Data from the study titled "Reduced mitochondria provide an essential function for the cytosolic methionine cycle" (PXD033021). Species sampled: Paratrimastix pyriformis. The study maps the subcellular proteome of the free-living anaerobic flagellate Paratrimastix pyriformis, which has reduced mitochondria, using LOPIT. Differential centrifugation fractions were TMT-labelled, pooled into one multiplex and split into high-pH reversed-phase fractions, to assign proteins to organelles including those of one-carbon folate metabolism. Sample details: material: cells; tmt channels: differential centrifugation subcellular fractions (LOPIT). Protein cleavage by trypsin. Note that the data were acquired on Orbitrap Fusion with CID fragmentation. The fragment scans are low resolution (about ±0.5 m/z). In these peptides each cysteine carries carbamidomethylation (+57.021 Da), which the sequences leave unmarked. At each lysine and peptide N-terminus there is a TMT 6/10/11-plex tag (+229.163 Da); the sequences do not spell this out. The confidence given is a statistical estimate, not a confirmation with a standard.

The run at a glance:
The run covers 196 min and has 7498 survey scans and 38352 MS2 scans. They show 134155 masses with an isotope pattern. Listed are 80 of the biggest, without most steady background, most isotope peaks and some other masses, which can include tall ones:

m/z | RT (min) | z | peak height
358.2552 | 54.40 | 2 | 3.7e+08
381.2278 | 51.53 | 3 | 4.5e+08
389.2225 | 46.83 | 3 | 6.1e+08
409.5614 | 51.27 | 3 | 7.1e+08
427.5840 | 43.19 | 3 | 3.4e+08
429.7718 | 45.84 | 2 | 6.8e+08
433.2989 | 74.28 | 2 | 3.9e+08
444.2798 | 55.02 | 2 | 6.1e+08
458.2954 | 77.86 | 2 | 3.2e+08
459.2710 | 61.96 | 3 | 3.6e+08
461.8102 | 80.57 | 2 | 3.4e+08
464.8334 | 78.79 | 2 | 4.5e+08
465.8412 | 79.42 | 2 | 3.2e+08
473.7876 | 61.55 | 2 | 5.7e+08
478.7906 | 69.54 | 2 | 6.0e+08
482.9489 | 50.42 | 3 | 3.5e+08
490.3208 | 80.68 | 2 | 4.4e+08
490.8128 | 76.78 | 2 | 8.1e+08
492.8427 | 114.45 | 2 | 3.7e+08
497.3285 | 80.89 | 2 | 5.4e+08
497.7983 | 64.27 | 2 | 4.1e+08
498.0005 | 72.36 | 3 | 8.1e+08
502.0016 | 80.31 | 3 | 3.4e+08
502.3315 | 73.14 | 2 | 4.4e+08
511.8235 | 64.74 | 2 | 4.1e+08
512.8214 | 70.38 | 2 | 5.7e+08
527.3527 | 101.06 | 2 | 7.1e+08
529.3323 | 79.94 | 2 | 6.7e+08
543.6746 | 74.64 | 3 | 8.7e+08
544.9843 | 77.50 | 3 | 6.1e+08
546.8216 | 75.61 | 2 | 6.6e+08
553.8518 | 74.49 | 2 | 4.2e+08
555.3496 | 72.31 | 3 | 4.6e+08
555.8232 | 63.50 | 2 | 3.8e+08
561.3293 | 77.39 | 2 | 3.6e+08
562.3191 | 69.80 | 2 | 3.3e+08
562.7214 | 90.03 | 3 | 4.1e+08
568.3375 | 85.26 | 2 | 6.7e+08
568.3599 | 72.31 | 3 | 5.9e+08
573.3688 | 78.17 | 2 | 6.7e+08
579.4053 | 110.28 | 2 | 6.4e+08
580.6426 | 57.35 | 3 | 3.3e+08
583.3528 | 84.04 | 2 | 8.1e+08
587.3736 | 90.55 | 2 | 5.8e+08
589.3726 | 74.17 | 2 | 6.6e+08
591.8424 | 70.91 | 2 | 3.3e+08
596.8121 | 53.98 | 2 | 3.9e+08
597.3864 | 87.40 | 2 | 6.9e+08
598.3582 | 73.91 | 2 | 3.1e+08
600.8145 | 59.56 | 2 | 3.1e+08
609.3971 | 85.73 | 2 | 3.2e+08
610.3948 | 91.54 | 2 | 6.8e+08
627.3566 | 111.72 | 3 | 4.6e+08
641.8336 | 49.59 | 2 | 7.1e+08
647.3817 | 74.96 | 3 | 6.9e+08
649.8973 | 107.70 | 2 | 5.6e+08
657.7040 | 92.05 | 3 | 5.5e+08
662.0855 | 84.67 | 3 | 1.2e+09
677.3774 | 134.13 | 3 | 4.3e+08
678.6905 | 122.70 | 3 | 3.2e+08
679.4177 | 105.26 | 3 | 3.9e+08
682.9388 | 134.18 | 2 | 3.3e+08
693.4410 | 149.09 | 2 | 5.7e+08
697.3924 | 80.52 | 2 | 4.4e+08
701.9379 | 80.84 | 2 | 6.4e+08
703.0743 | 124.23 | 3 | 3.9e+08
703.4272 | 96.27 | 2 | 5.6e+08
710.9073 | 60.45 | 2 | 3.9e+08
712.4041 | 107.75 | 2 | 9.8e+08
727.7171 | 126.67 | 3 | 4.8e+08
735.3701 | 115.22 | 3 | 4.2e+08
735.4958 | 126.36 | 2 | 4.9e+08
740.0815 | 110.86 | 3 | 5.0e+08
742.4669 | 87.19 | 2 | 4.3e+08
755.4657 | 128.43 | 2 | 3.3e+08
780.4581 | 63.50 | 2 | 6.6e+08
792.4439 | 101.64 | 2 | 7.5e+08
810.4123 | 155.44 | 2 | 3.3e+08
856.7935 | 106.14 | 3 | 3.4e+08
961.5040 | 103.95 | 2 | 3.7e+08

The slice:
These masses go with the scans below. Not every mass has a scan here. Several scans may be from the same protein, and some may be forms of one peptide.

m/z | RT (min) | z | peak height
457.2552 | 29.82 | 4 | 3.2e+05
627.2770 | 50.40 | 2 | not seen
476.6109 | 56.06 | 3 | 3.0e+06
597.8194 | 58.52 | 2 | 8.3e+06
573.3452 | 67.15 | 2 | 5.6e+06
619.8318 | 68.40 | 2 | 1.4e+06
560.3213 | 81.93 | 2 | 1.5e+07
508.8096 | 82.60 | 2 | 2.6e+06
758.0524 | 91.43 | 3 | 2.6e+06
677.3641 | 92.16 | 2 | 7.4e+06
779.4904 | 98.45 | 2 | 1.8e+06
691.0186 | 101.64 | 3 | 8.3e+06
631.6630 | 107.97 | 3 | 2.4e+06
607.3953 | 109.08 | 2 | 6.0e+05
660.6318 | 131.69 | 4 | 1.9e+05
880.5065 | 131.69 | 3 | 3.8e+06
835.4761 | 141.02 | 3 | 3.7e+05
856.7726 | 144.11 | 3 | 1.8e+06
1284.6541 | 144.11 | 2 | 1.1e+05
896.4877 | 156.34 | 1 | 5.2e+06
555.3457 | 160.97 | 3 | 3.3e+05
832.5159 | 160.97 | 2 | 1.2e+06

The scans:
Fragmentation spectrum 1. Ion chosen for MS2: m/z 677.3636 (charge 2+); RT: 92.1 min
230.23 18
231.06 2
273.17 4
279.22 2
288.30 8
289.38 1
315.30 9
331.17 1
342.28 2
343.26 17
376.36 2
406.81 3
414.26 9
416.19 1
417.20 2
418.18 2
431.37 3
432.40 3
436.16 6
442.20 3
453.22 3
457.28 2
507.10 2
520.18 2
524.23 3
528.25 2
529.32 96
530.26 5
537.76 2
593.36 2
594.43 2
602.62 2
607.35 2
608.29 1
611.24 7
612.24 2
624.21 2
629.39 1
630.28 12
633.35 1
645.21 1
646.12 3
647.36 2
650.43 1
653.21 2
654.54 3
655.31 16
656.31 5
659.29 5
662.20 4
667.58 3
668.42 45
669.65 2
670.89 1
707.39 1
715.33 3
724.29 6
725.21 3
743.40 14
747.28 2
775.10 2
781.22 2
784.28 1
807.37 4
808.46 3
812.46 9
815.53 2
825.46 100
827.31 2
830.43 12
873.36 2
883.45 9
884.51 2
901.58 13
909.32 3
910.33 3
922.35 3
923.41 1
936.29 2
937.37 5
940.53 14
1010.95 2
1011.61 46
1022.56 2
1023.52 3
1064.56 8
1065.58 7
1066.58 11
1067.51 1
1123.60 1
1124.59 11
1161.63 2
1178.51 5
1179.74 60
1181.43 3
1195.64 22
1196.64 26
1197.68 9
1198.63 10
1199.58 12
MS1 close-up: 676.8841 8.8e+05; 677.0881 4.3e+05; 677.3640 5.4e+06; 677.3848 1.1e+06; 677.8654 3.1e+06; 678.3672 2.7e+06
Candidate sequences:
- IADTLSAYDR	99%
Ion assignments: 453.22 is y3, 524.23 is y4, 611.24 is y5, 724.29 is y6, 825.46 is y7, 940.53 is y8, 1011.61 is y9, 343.26 is b1, 414.26 is b2, 529.32 is b3, 630.28 is b4, 743.40 is b5, 830.43 is b6, 901.58 is b7, 1064.56 is b8, 1179.74 is b9, 273.17 is y2-NH3, 436.16 is y3-NH3, 807.37 is y7-H2O, 922.35 is y8-H2O, 812.46 is b6-H2O, 883.45 is b7-H2O, 1161.63 is b9-H2O, 315.30 is a1, 668.42 is parent-H2O 2+, 530.26 is b3 iso1, 612.24 is y5 iso1, 725.21 is y6 iso1, 884.51 is b7-H2O iso1, 1065.58 is b8 iso1

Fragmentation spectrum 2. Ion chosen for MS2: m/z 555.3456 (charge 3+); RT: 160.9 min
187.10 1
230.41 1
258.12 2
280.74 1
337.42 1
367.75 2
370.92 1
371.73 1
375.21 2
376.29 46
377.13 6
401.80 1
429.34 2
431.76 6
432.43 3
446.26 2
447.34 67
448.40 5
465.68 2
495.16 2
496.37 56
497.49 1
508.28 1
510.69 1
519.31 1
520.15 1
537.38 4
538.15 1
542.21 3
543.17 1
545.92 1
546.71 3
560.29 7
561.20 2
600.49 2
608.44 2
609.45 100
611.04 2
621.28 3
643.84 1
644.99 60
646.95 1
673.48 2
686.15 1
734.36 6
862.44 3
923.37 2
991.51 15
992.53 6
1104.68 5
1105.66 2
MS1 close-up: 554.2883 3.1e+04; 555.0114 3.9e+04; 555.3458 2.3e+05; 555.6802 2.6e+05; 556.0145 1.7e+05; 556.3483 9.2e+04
Candidate sequences:
- MFLLQELIAK	99%
Ion assignments: 376.29 is y1, 447.34 is y2, 560.29 is y3, 673.48 is y4, 621.28 is b3, 734.36 is b4, 367.75 is b4 2+, 862.44 is b5, 431.76 is b5 2+, 991.51 is b6, 496.37 is b6 2+, 1104.68 is b7, 609.45 is b8 2+, 644.99 is b9 2+, 429.34 is y2-H2O, 377.13 is y1 iso1, 448.40 is y2 iso1, 561.20 is y3 iso1, 992.53 is b6 iso1, 1105.66 is b7 iso1

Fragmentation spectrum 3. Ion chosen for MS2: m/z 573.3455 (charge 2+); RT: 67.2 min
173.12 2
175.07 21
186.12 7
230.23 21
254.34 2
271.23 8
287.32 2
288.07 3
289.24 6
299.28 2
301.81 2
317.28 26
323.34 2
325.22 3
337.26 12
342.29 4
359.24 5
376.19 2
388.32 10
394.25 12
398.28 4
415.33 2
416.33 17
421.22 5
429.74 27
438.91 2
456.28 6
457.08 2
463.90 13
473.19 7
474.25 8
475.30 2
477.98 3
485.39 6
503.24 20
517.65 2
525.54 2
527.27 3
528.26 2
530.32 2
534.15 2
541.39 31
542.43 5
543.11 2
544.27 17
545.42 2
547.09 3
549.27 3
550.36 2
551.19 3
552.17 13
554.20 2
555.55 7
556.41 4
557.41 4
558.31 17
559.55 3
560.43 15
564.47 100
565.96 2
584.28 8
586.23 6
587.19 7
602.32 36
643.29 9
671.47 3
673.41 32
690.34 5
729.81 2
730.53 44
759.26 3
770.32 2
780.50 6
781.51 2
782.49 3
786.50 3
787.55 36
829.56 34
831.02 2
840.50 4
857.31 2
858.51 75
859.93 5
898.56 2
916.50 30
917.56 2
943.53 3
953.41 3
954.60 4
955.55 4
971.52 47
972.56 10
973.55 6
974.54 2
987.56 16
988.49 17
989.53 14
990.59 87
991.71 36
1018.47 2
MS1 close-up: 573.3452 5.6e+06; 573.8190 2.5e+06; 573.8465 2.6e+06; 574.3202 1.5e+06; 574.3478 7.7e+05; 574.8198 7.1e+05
Candidate sequences:
- SVSVANAIR	99%
Ion assignments: 175.07 is y1, 288.07 is y2, 359.24 is y3, 473.19 is y4, 544.27 is y5, 643.29 is y6, 730.53 is y7, 829.56 is y8, 317.28 is b1, 416.33 is b2, 503.24 is b3, 602.32 is b4, 673.41 is b5, 787.55 is b6, 858.51 is b7, 971.52 is b8, 271.23 is y2-NH3, 342.29 is y3-NH3, 456.28 is y4-NH3, 527.27 is y5-NH3, 398.28 is b2-H2O, 485.39 is b3-H2O, 584.28 is b4-H2O, 840.50 is b7-H2O, 954.60 is b8-NH3, 289.24 is a1, 388.32 is a2, 564.47 is parent-H2O 2+, 457.08 is y4-NH3 iso1, 545.42 is y5 iso1, 972.56 is b8 iso1

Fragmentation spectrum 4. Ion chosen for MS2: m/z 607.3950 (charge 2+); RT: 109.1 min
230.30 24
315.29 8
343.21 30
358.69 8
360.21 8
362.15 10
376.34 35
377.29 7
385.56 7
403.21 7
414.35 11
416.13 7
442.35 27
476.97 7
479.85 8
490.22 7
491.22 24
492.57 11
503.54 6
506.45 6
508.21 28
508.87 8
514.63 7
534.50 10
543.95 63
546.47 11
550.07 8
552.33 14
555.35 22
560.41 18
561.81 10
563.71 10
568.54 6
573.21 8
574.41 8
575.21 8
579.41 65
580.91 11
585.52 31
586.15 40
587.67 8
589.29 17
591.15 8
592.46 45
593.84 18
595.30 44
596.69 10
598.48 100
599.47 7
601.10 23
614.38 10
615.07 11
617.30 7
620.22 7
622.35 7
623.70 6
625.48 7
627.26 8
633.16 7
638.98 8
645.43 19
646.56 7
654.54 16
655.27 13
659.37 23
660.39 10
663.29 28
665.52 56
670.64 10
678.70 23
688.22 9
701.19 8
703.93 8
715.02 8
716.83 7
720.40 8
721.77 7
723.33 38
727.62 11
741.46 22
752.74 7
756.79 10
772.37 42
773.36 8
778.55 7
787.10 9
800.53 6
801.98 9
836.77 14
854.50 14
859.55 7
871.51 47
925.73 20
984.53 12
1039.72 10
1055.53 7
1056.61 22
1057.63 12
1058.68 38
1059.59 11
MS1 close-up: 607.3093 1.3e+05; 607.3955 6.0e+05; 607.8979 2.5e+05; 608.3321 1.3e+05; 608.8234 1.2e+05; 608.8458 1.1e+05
Candidate sequences:
- LVLVSIANR	99%
Ion assignments: 360.21 is y3, 560.41 is y5, 659.37 is y6, 772.37 is y7, 871.51 is y8, 343.21 is b1, 442.35 is b2, 555.35 is b3, 654.54 is b4, 741.46 is b5, 925.73 is b7, 1039.72 is b8, 315.29 is a1, 414.35 is a2, 854.50 is b6 or y8-NH3, 598.48 is parent-H2O 2+, 660.39 is y6 iso1, 773.36 is y7 iso1

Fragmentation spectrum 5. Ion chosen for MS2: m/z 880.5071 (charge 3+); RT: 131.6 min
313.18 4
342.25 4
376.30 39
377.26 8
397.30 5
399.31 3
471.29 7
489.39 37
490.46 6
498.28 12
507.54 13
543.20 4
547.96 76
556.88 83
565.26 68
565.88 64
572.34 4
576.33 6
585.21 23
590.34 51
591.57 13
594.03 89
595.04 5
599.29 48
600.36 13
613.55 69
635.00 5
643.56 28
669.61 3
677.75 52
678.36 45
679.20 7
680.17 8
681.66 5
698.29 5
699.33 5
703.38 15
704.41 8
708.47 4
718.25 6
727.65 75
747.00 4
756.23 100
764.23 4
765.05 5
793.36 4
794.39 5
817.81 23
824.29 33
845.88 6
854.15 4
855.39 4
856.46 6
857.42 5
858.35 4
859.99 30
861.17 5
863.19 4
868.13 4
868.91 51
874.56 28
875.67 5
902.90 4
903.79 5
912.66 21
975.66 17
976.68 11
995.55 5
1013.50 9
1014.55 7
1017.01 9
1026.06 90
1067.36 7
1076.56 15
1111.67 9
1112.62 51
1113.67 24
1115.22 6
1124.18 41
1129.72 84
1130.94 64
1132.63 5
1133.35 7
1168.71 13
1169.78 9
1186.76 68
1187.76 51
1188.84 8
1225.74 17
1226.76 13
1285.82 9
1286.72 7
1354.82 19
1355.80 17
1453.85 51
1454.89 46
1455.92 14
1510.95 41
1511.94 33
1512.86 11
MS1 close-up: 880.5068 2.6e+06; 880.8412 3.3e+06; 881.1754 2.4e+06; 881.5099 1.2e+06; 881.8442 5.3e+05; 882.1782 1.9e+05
Candidate sequences:
- AGLQPTDTVLEVGPGTGNLTLK	99%
Ion assignments: 376.30 is y1, 489.39 is y2, 590.34 is y3, 703.38 is y4, 874.56 is y6, 975.66 is y7, 1129.72 is y9, 1186.76 is y10, 594.03 is y10 2+, 1285.82 is y11, 643.56 is y11 2+, 471.29 is b3, 599.29 is b4, 1013.50 is b8, 507.54 is b8 2+, 1112.62 is b9, 1225.74 is b10, 1354.82 is b11, 677.75 is b11 2+, 1453.85 is b12, 727.65 is b12 2+, 1510.95 is b13, 756.23 is b13 2+, 572.34 is y3-H2O, 1111.67 is y9-H2O, 1168.71 is y10-H2O, 995.55 is b8-H2O, 747.00 is b13-H2O 2+, 377.26 is y1 iso1, 490.46 is y2 iso1, 600.36 is b4 iso1, 704.41 is y4 iso1, 875.67 is y6 iso1, 976.68 is y7 iso1, 1113.67 is b9 iso1, 1169.78 is y10-H2O iso1, 1187.76 is y10 iso1, 1226.76 is b10 iso1, 1286.72 is y11 iso1, 1355.80 is b11 iso1, 1454.89 is b12 iso1, 1511.94 is b13 iso1

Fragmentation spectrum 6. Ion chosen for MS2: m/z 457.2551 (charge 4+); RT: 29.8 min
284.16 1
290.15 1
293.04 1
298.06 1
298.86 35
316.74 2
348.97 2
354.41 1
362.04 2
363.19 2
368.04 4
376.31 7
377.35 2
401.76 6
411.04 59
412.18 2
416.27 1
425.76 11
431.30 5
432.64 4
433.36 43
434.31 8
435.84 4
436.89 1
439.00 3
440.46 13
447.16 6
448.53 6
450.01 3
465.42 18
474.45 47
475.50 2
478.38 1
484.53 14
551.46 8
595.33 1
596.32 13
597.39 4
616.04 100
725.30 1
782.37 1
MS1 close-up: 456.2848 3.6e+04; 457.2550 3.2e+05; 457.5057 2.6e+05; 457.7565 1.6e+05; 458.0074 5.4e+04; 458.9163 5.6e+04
Candidate sequences: unidentified

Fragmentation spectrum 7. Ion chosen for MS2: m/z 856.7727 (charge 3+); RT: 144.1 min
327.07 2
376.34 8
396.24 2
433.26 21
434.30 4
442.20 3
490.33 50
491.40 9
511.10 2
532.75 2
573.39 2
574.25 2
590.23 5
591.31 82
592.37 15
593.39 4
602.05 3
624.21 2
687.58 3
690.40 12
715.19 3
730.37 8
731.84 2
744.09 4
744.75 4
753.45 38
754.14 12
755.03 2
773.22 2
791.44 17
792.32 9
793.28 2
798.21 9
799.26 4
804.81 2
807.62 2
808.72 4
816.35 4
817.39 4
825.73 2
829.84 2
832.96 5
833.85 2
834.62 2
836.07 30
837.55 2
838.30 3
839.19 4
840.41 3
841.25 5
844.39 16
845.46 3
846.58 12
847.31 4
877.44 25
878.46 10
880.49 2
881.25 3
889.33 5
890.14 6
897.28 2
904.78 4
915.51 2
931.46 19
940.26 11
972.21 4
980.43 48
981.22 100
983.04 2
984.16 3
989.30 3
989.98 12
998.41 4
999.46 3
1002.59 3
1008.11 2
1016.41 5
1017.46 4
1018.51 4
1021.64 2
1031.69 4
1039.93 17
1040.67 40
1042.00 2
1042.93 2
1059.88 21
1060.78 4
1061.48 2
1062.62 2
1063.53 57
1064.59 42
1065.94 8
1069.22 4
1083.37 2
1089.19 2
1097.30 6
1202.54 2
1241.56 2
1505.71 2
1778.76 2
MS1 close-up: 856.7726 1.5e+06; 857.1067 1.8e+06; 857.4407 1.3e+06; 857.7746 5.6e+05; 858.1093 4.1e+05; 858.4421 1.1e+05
Candidate sequences:
- LCNIFWPNDDCITVTGGK	99%
Ion assignments: 376.34 is y1, 433.26 is y2, 490.33 is y3, 591.31 is y4, 690.40 is y5, 791.44 is y6, 1064.59 is y8, 590.23 is y9 2+, 1505.71 is y12, 753.45 is y12 2+, 846.58 is y13 2+, 730.37 is b4, 877.44 is b5, 1063.53 is b6, 832.96 is b11 2+, 889.33 is b12 2+, 940.26 is b13 2+, 1039.93 is b15 2+, 980.43 is b14-H2O 2+, 1059.88 is b16-H2O 2+ or b16-NH3 2+, 434.30 is y2 iso1, 491.40 is y3 iso1, 592.37 is y4 iso1, 792.32 is y6 iso1, 878.46 is b5 iso1

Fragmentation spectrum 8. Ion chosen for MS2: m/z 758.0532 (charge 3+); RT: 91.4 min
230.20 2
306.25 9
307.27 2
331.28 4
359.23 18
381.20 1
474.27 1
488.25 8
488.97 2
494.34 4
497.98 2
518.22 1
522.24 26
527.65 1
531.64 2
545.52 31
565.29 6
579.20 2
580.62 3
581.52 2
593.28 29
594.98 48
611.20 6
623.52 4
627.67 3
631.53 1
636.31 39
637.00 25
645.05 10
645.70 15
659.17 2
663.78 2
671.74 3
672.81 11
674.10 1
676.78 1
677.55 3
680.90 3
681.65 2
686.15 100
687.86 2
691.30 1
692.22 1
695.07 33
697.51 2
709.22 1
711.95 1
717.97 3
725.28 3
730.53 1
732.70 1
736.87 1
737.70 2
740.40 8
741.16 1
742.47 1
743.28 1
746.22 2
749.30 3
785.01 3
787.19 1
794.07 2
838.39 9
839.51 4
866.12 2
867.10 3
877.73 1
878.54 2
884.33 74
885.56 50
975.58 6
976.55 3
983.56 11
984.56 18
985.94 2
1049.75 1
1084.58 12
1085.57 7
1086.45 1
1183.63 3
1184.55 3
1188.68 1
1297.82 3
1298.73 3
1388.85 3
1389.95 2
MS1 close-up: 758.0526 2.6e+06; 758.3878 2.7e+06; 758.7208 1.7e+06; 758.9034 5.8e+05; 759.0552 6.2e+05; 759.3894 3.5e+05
Candidate sequences:
- TYCALHNVTVPTPAPDMR	99%
Ion assignments: 306.25 is y2, 884.33 is y8, 983.56 is y9, 1084.58 is y10, 1183.63 is y11, 1297.82 is y12, 717.97 is y13 2+, 331.28 is b1, 494.34 is b2, 725.28 is b4, 838.39 is b5, 975.58 is b6, 488.25 is b6 2+, 545.52 is b7 2+, 594.98 is b8 2+, 645.70 is b9 2+, 1388.85 is b10, 695.07 is b10 2+, 794.07 is b12 2+, 785.01 is b12-H2O 2+, 636.31 is b3-H2O or b9-H2O 2+, 686.15 is y6 or b10-H2O 2+, 839.51 is b5 iso1, 976.55 is b6 iso1, 1085.57 is y10 iso1, 1184.55 is y11 iso1, 1298.73 is y12 iso1, 1389.95 is b10 iso1

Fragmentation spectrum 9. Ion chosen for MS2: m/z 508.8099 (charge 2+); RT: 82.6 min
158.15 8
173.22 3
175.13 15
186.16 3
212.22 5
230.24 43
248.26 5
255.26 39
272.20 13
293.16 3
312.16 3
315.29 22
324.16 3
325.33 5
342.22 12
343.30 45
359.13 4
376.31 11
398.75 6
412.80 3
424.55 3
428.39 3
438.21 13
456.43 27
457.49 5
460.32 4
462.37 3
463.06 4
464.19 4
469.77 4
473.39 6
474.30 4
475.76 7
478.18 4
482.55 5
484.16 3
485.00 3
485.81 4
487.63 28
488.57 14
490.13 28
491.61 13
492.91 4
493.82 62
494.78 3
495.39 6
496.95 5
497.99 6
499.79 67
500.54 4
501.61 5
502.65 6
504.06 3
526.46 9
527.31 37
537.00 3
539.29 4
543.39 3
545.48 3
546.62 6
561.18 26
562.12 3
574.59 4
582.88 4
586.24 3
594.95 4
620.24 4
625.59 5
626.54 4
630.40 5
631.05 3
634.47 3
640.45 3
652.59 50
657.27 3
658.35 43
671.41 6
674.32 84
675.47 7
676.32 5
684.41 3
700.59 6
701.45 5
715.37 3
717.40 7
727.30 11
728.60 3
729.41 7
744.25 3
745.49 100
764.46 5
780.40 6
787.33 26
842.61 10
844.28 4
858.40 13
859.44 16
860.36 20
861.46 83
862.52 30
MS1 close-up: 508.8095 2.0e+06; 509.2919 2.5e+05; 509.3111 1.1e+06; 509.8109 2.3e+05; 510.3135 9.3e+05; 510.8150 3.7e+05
Candidate sequences:
- ILAMSPR	99%
Ion assignments: 175.13 is y1, 272.20 is y2, 359.13 is y3, 490.13 is y4, 561.18 is y5, 674.32 is y6, 343.30 is b1, 456.43 is b2, 527.31 is b3, 658.35 is b4, 745.49 is b5, 842.61 is b6, 342.22 is y3-NH3, 438.21 is b2-H2O, 640.45 is b4-H2O, 727.30 is b5-H2O, 315.29 is a1, 428.39 is a2, 499.79 is parent-H2O 2+, 457.49 is b2 iso1, 562.12 is y5 iso1, 675.47 is y6 iso1

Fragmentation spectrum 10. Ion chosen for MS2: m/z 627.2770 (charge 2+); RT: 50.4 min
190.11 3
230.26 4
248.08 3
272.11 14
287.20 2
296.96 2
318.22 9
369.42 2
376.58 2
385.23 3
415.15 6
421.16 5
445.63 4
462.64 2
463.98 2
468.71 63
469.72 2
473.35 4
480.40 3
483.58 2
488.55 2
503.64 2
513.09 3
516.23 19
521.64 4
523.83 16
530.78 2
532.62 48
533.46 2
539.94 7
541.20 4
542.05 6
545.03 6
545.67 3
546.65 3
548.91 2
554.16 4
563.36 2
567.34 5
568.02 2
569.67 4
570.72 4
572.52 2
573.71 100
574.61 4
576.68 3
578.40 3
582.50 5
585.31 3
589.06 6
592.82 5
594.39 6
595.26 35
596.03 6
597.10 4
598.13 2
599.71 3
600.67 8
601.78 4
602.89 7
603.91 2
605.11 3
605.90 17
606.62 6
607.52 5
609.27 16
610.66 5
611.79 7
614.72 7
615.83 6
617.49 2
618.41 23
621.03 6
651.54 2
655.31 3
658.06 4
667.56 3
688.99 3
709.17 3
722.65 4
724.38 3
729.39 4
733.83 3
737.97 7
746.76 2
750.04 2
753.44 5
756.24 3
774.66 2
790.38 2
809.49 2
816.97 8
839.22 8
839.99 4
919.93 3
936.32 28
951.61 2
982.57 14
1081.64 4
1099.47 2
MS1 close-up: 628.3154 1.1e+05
Candidate sequences: no reliable match

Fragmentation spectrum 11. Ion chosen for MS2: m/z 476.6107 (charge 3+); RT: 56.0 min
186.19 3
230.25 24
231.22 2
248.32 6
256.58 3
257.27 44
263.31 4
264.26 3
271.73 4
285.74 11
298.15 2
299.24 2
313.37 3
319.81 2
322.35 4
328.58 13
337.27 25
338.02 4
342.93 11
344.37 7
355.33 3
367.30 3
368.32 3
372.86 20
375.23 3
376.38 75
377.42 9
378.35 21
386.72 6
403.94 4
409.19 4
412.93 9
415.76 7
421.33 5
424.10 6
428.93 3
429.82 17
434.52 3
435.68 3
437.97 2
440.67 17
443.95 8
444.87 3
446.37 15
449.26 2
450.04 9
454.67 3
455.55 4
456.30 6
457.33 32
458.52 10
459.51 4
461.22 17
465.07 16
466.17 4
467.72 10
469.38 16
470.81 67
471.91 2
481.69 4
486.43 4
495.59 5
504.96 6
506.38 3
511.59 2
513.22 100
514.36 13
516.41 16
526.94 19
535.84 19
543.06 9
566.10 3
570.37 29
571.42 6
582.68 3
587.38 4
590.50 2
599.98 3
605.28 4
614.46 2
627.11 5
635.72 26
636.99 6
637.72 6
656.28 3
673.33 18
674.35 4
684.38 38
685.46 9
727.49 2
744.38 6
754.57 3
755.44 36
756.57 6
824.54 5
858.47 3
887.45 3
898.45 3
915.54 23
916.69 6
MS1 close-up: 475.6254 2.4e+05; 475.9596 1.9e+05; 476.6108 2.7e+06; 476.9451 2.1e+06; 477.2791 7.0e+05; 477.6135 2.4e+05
Candidate sequences:
- NLINACHK	99%
Ion assignments: 376.38 is y1, 513.22 is y2, 257.27 is y2 2+, 673.33 is y3, 337.27 is y3 2+, 744.38 is y4, 372.86 is y4 2+, 858.47 is y5, 429.82 is y5 2+, 543.06 is y7 2+, 457.33 is b2, 570.37 is b3, 684.38 is b4, 342.93 is b4 2+, 755.44 is b5, 378.35 is b5 2+, 915.54 is b6, 526.94 is b7 2+, 470.81 is parent-H2O 3+, 377.42 is y1 iso1, 514.36 is y2 iso1, 571.42 is b3 iso1, 674.35 is y3 iso1, 685.46 is b4 iso1, 756.57 is b5 iso1, 916.69 is b6 iso1

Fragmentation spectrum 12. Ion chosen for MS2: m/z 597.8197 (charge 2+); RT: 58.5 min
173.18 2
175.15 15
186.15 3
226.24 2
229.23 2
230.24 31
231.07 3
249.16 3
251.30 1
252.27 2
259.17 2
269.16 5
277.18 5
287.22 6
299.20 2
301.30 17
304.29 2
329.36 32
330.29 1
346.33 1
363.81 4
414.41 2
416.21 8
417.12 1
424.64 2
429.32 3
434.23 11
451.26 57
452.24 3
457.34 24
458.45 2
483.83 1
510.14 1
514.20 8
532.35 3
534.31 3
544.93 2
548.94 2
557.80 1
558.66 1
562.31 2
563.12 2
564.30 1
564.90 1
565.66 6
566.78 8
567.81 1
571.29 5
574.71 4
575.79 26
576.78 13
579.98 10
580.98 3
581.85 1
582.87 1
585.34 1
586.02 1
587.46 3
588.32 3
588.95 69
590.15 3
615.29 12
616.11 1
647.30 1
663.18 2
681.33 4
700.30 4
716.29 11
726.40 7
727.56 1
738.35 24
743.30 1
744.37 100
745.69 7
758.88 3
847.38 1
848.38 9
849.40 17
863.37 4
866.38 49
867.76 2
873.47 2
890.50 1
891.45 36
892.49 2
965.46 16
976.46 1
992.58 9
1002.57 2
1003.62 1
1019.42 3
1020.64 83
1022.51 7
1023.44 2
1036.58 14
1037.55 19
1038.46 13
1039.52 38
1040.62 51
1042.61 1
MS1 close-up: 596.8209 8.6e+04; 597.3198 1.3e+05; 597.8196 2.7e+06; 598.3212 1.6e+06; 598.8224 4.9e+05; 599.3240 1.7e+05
Candidate sequences:
- VQGTEFER	99%
Ion assignments: 175.15 is y1, 451.26 is y3, 681.33 is y5, 738.35 is y6, 866.38 is y7, 329.36 is b1, 457.34 is b2, 514.20 is b3, 615.29 is b4, 744.37 is b5, 891.45 is b6, 1020.64 is b7, 287.22 is y2-NH3, 562.31 is y4-H2O, 848.38 is y7-H2O, 849.40 is y7-NH3, 726.40 is b5-H2O, 873.47 is b6-H2O, 301.30 is a1, 429.32 is a2, 587.46 is a4, 992.58 is a7, 588.95 is parent-H2O 2+, 452.24 is y3 iso1, 458.45 is b2 iso1, 616.11 is b4 iso1, 727.56 is b5-H2O iso1, 892.49 is b6 iso1

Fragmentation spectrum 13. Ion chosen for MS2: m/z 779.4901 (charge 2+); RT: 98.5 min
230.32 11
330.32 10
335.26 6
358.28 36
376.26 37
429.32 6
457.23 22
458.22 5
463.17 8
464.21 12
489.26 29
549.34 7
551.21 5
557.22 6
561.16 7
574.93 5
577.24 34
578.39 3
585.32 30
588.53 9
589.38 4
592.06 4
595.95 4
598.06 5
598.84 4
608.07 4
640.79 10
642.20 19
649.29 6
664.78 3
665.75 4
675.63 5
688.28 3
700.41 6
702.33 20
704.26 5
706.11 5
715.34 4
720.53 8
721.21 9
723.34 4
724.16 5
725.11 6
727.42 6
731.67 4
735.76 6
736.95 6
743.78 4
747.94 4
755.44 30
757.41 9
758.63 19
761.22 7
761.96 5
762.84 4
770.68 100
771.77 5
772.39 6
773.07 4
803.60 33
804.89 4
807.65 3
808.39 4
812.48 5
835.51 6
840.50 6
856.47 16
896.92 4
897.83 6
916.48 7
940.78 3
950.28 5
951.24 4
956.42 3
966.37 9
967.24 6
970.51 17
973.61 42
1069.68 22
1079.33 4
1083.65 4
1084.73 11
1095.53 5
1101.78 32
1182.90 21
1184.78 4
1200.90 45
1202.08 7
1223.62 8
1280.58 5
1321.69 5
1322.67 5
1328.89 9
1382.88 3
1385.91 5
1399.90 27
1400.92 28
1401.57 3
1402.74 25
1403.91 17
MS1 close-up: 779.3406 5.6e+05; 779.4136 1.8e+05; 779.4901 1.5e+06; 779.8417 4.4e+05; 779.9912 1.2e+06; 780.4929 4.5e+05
Candidate sequences:
- QVQGLTNVLK	99%
Ion assignments: 376.26 is y1, 489.26 is y2, 588.53 is y3, 702.33 is y4, 803.60 is y5, 916.48 is y6, 973.61 is y7, 1101.78 is y8, 1200.90 is y9, 358.28 is b1, 457.23 is b2, 585.32 is b3, 642.20 is b4, 755.44 is b5, 856.47 is b6, 970.51 is b7, 1069.68 is b8, 1083.65 is y8-H2O, 1084.73 is y8-NH3, 330.32 is a1, 429.32 is a2, 557.22 is a3, 1182.90 is b9 or y9-H2O, 770.68 is parent-H2O 2+, 458.22 is b2 iso1, 589.38 is y3 iso1, 1202.08 is y9 iso1

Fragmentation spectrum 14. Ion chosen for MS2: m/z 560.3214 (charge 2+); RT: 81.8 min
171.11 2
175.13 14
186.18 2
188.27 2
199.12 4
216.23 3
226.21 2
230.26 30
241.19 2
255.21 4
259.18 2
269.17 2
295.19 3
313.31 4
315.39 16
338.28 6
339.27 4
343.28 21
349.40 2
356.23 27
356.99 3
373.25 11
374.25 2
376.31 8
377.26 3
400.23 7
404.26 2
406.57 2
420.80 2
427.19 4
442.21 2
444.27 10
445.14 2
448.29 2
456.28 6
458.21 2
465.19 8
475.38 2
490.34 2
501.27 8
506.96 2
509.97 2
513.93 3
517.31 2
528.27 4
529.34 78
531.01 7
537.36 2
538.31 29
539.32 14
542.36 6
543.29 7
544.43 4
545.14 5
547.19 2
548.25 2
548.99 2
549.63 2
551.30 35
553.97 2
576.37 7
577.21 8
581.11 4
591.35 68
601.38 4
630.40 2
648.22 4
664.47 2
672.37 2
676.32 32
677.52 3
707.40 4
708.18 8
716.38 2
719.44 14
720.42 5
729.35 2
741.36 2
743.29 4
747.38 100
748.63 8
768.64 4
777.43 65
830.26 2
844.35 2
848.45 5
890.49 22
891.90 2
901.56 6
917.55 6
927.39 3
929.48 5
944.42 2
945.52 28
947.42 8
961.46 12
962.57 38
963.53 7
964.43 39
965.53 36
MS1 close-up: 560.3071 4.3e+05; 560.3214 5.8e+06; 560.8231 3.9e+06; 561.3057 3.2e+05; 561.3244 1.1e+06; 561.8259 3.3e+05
Candidate sequences:
- FAELSAPR	95%
Ion assignments: 175.13 is y1, 343.28 is y3, 543.29 is y5, 377.26 is b1, 577.21 is b3, 777.43 is b5, 848.45 is b6, 945.52 is b7, 255.21 is y2-NH3, 917.55 is a7, 551.30 is parent-H2O 2+

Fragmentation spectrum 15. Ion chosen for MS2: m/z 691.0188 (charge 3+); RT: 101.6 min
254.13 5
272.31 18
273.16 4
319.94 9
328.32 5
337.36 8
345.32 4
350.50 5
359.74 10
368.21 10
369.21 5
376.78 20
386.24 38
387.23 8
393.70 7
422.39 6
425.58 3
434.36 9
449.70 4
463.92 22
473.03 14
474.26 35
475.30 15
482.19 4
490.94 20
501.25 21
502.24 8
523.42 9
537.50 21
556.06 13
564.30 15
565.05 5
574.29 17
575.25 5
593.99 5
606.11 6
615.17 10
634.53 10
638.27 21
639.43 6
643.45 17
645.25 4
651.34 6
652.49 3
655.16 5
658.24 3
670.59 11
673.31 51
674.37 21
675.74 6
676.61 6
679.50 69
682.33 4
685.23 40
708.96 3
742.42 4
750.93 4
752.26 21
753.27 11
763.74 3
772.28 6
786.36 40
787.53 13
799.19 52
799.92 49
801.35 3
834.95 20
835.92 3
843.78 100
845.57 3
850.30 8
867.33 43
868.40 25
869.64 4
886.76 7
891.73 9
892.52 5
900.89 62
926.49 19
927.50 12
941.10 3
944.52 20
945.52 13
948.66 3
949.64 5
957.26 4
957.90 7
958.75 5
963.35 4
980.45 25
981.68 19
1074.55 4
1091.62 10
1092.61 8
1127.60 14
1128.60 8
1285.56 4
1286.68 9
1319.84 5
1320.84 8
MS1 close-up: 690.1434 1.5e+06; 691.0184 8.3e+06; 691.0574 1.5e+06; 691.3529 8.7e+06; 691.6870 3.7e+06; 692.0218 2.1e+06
Candidate sequences:
- DQTVLGTFLDNHDNPR	99%
Ion assignments: 386.24 is y3, 501.25 is y4, 638.27 is y5, 319.94 is y5 2+, 752.26 is y6, 867.33 is y7, 434.36 is y7 2+, 980.45 is y8, 490.94 is y8 2+, 1127.60 is y9, 564.30 is y9 2+, 615.17 is y10 2+, 1285.56 is y11, 643.45 is y11 2+, 799.92 is y14 2+, 345.32 is b1, 574.29 is b3, 673.31 is b4, 944.52 is b7, 1091.62 is b8, 843.78 is b13 2+, 900.89 is b14 2+, 254.13 is y2-H2O, 368.21 is y3-H2O, 850.30 is y7-NH3, 926.49 is b7-H2O, 1074.55 is b8-NH3, 537.50 is b8-H2O 2+, 651.34 is b10-H2O 2+, 376.78 is y6 2+ or y9 3+, 786.36 is b5 or b12 2+, 685.23 is parent-H2O 3+, 387.23 is y3 iso1, 502.24 is y4 iso1, 575.25 is b3 iso1, 639.43 is y5 iso1, 674.37 is b4 iso1, 753.27 is y6 iso1, 868.40 is y7 iso1, 945.52 is b7 iso1, 1092.61 is b8 iso1, 1128.60 is y9 iso1

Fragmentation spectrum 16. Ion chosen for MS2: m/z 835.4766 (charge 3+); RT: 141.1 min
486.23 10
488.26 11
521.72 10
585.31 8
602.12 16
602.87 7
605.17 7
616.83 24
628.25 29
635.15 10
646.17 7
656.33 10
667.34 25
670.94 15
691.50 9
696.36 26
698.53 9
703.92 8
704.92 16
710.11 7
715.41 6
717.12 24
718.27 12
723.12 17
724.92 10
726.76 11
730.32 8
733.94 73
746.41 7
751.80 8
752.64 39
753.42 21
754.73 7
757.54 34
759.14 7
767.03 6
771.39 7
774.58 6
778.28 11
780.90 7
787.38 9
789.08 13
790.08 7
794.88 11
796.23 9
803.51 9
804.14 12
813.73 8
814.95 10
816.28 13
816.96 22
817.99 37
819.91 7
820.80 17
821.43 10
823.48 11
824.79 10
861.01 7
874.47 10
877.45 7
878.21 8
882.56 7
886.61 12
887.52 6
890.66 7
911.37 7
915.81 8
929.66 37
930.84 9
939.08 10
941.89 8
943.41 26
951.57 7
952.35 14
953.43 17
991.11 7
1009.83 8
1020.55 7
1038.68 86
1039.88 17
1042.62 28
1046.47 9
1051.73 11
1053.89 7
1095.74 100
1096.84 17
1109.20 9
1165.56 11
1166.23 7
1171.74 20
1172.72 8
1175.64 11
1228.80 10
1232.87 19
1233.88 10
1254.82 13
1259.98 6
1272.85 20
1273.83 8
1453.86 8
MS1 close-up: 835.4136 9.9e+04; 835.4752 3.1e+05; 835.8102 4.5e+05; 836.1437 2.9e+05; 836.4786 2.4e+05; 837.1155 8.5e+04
Candidate sequences:
- GLLDMGLIETHGPAITAVTPLR	99%
Ion assignments: 486.23 is y4, 585.31 is y5, 656.33 is y6, 757.54 is y7, 1038.68 is y10, 1095.74 is y11, 1232.87 is y12, 616.83 is y12 2+, 667.34 is y13 2+, 939.08 is y18 2+, 929.66 is b7, 1042.62 is b8, 1171.74 is b9, 1272.85 is b10, 733.94 is b12 2+, 817.99 is b14 2+, 874.47 is b15 2+, 1109.20 is b20 2+, 1254.82 is b10-H2O, 930.84 is b7 iso1, 1096.84 is y11 iso1, 1172.72 is b9 iso1, 1233.88 is y12 iso1, 1273.83 is b10 iso1

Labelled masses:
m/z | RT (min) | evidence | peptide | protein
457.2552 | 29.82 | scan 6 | no label | -
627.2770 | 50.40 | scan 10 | no label | -
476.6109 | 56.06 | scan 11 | NLINACHK | alpha-amylase (A0ABQ8U9J2)
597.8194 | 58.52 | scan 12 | VQGTEFER | rRNA adenine N(6)-methyltransferase (A0ABQ8UT21)
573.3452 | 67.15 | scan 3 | SVSVANAIR | DNA-directed RNA polymerase III subunit RPC8 (A0ABQ8UCX6)
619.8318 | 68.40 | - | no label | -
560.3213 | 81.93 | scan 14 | FAELSAPR | Origin recognition complex subunit 1 (A0ABQ8UZX2)
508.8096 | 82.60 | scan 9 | ILAMSPR | DNA-directed RNA polymerase III subunit RPC8 (A0ABQ8UCX6)
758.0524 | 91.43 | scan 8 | TYCALHNVTVPTPAPDMR | rRNA adenine N(6)-methyltransferase (A0ABQ8UT21)
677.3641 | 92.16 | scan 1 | IADTLSAYDR | alpha-amylase (A0ABQ8U9J2)
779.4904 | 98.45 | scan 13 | QVQGLTNVLK | Uncharacterized protein (A0ABQ8UCP0)
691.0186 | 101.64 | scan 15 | DQTVLGTFLDNHDNPR | alpha-amylase (A0ABQ8U9J2)
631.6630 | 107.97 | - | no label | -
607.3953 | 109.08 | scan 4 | LVLVSIANR | Origin recognition complex subunit 1 (A0ABQ8UZX2)
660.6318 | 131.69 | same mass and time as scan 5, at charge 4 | AGLQPTDTVLEVGPGTGNLTLK | rRNA adenine N(6)-methyltransferase (A0ABQ8UT21)
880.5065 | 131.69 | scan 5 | AGLQPTDTVLEVGPGTGNLTLK | rRNA adenine N(6)-methyltransferase (A0ABQ8UT21)
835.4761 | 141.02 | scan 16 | GLLDMGLIETHGPAITAVTPLR | Origin recognition complex subunit 1 (A0ABQ8UZX2)
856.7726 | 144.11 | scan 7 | LCNIFWPNDDCITVTGGK | alpha-amylase (A0ABQ8U9J2)
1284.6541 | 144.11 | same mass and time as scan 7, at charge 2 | LCNIFWPNDDCITVTGGK | alpha-amylase (A0ABQ8U9J2)
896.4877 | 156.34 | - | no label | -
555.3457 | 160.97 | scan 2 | MFLLQELIAK | DNA-directed RNA polymerase III subunit RPC8 (A0ABQ8UCX6)
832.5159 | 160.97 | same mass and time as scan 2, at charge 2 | MFLLQELIAK | DNA-directed RNA polymerase III subunit RPC8 (A0ABQ8UCX6)

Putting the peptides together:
- Scans 1, 7, 11 and 15: 4 peptides of alpha-amylase (PAPYR_9647, A0ABQ8U9J2). These scans cover residues 115-122, 277-286, 290-305 and 433-450 of its 468 residues.
- Scans 2, 3 and 9: 3 peptides of DNA-directed RNA polymerase III subunit RPC8 (PAPYR_8482, A0ABQ8UCX6). These scans cover residues 1-10, 23-31 and 89-95 of its 244 residues.
- Scans 4, 14 and 16: 3 peptides of Origin recognition complex subunit 1 (PAPYR_365, A0ABQ8UZX2). These scans cover residues 384-392, 554-561 and 577-598 of its 649 residues.
- Scans 5, 8 and 12: 3 peptides of rRNA adenine N(6)-methyltransferase (PAPYR_1682, A0ABQ8UT21). These scans cover residues 41-62, 87-94 and 246-263 of its 303 residues.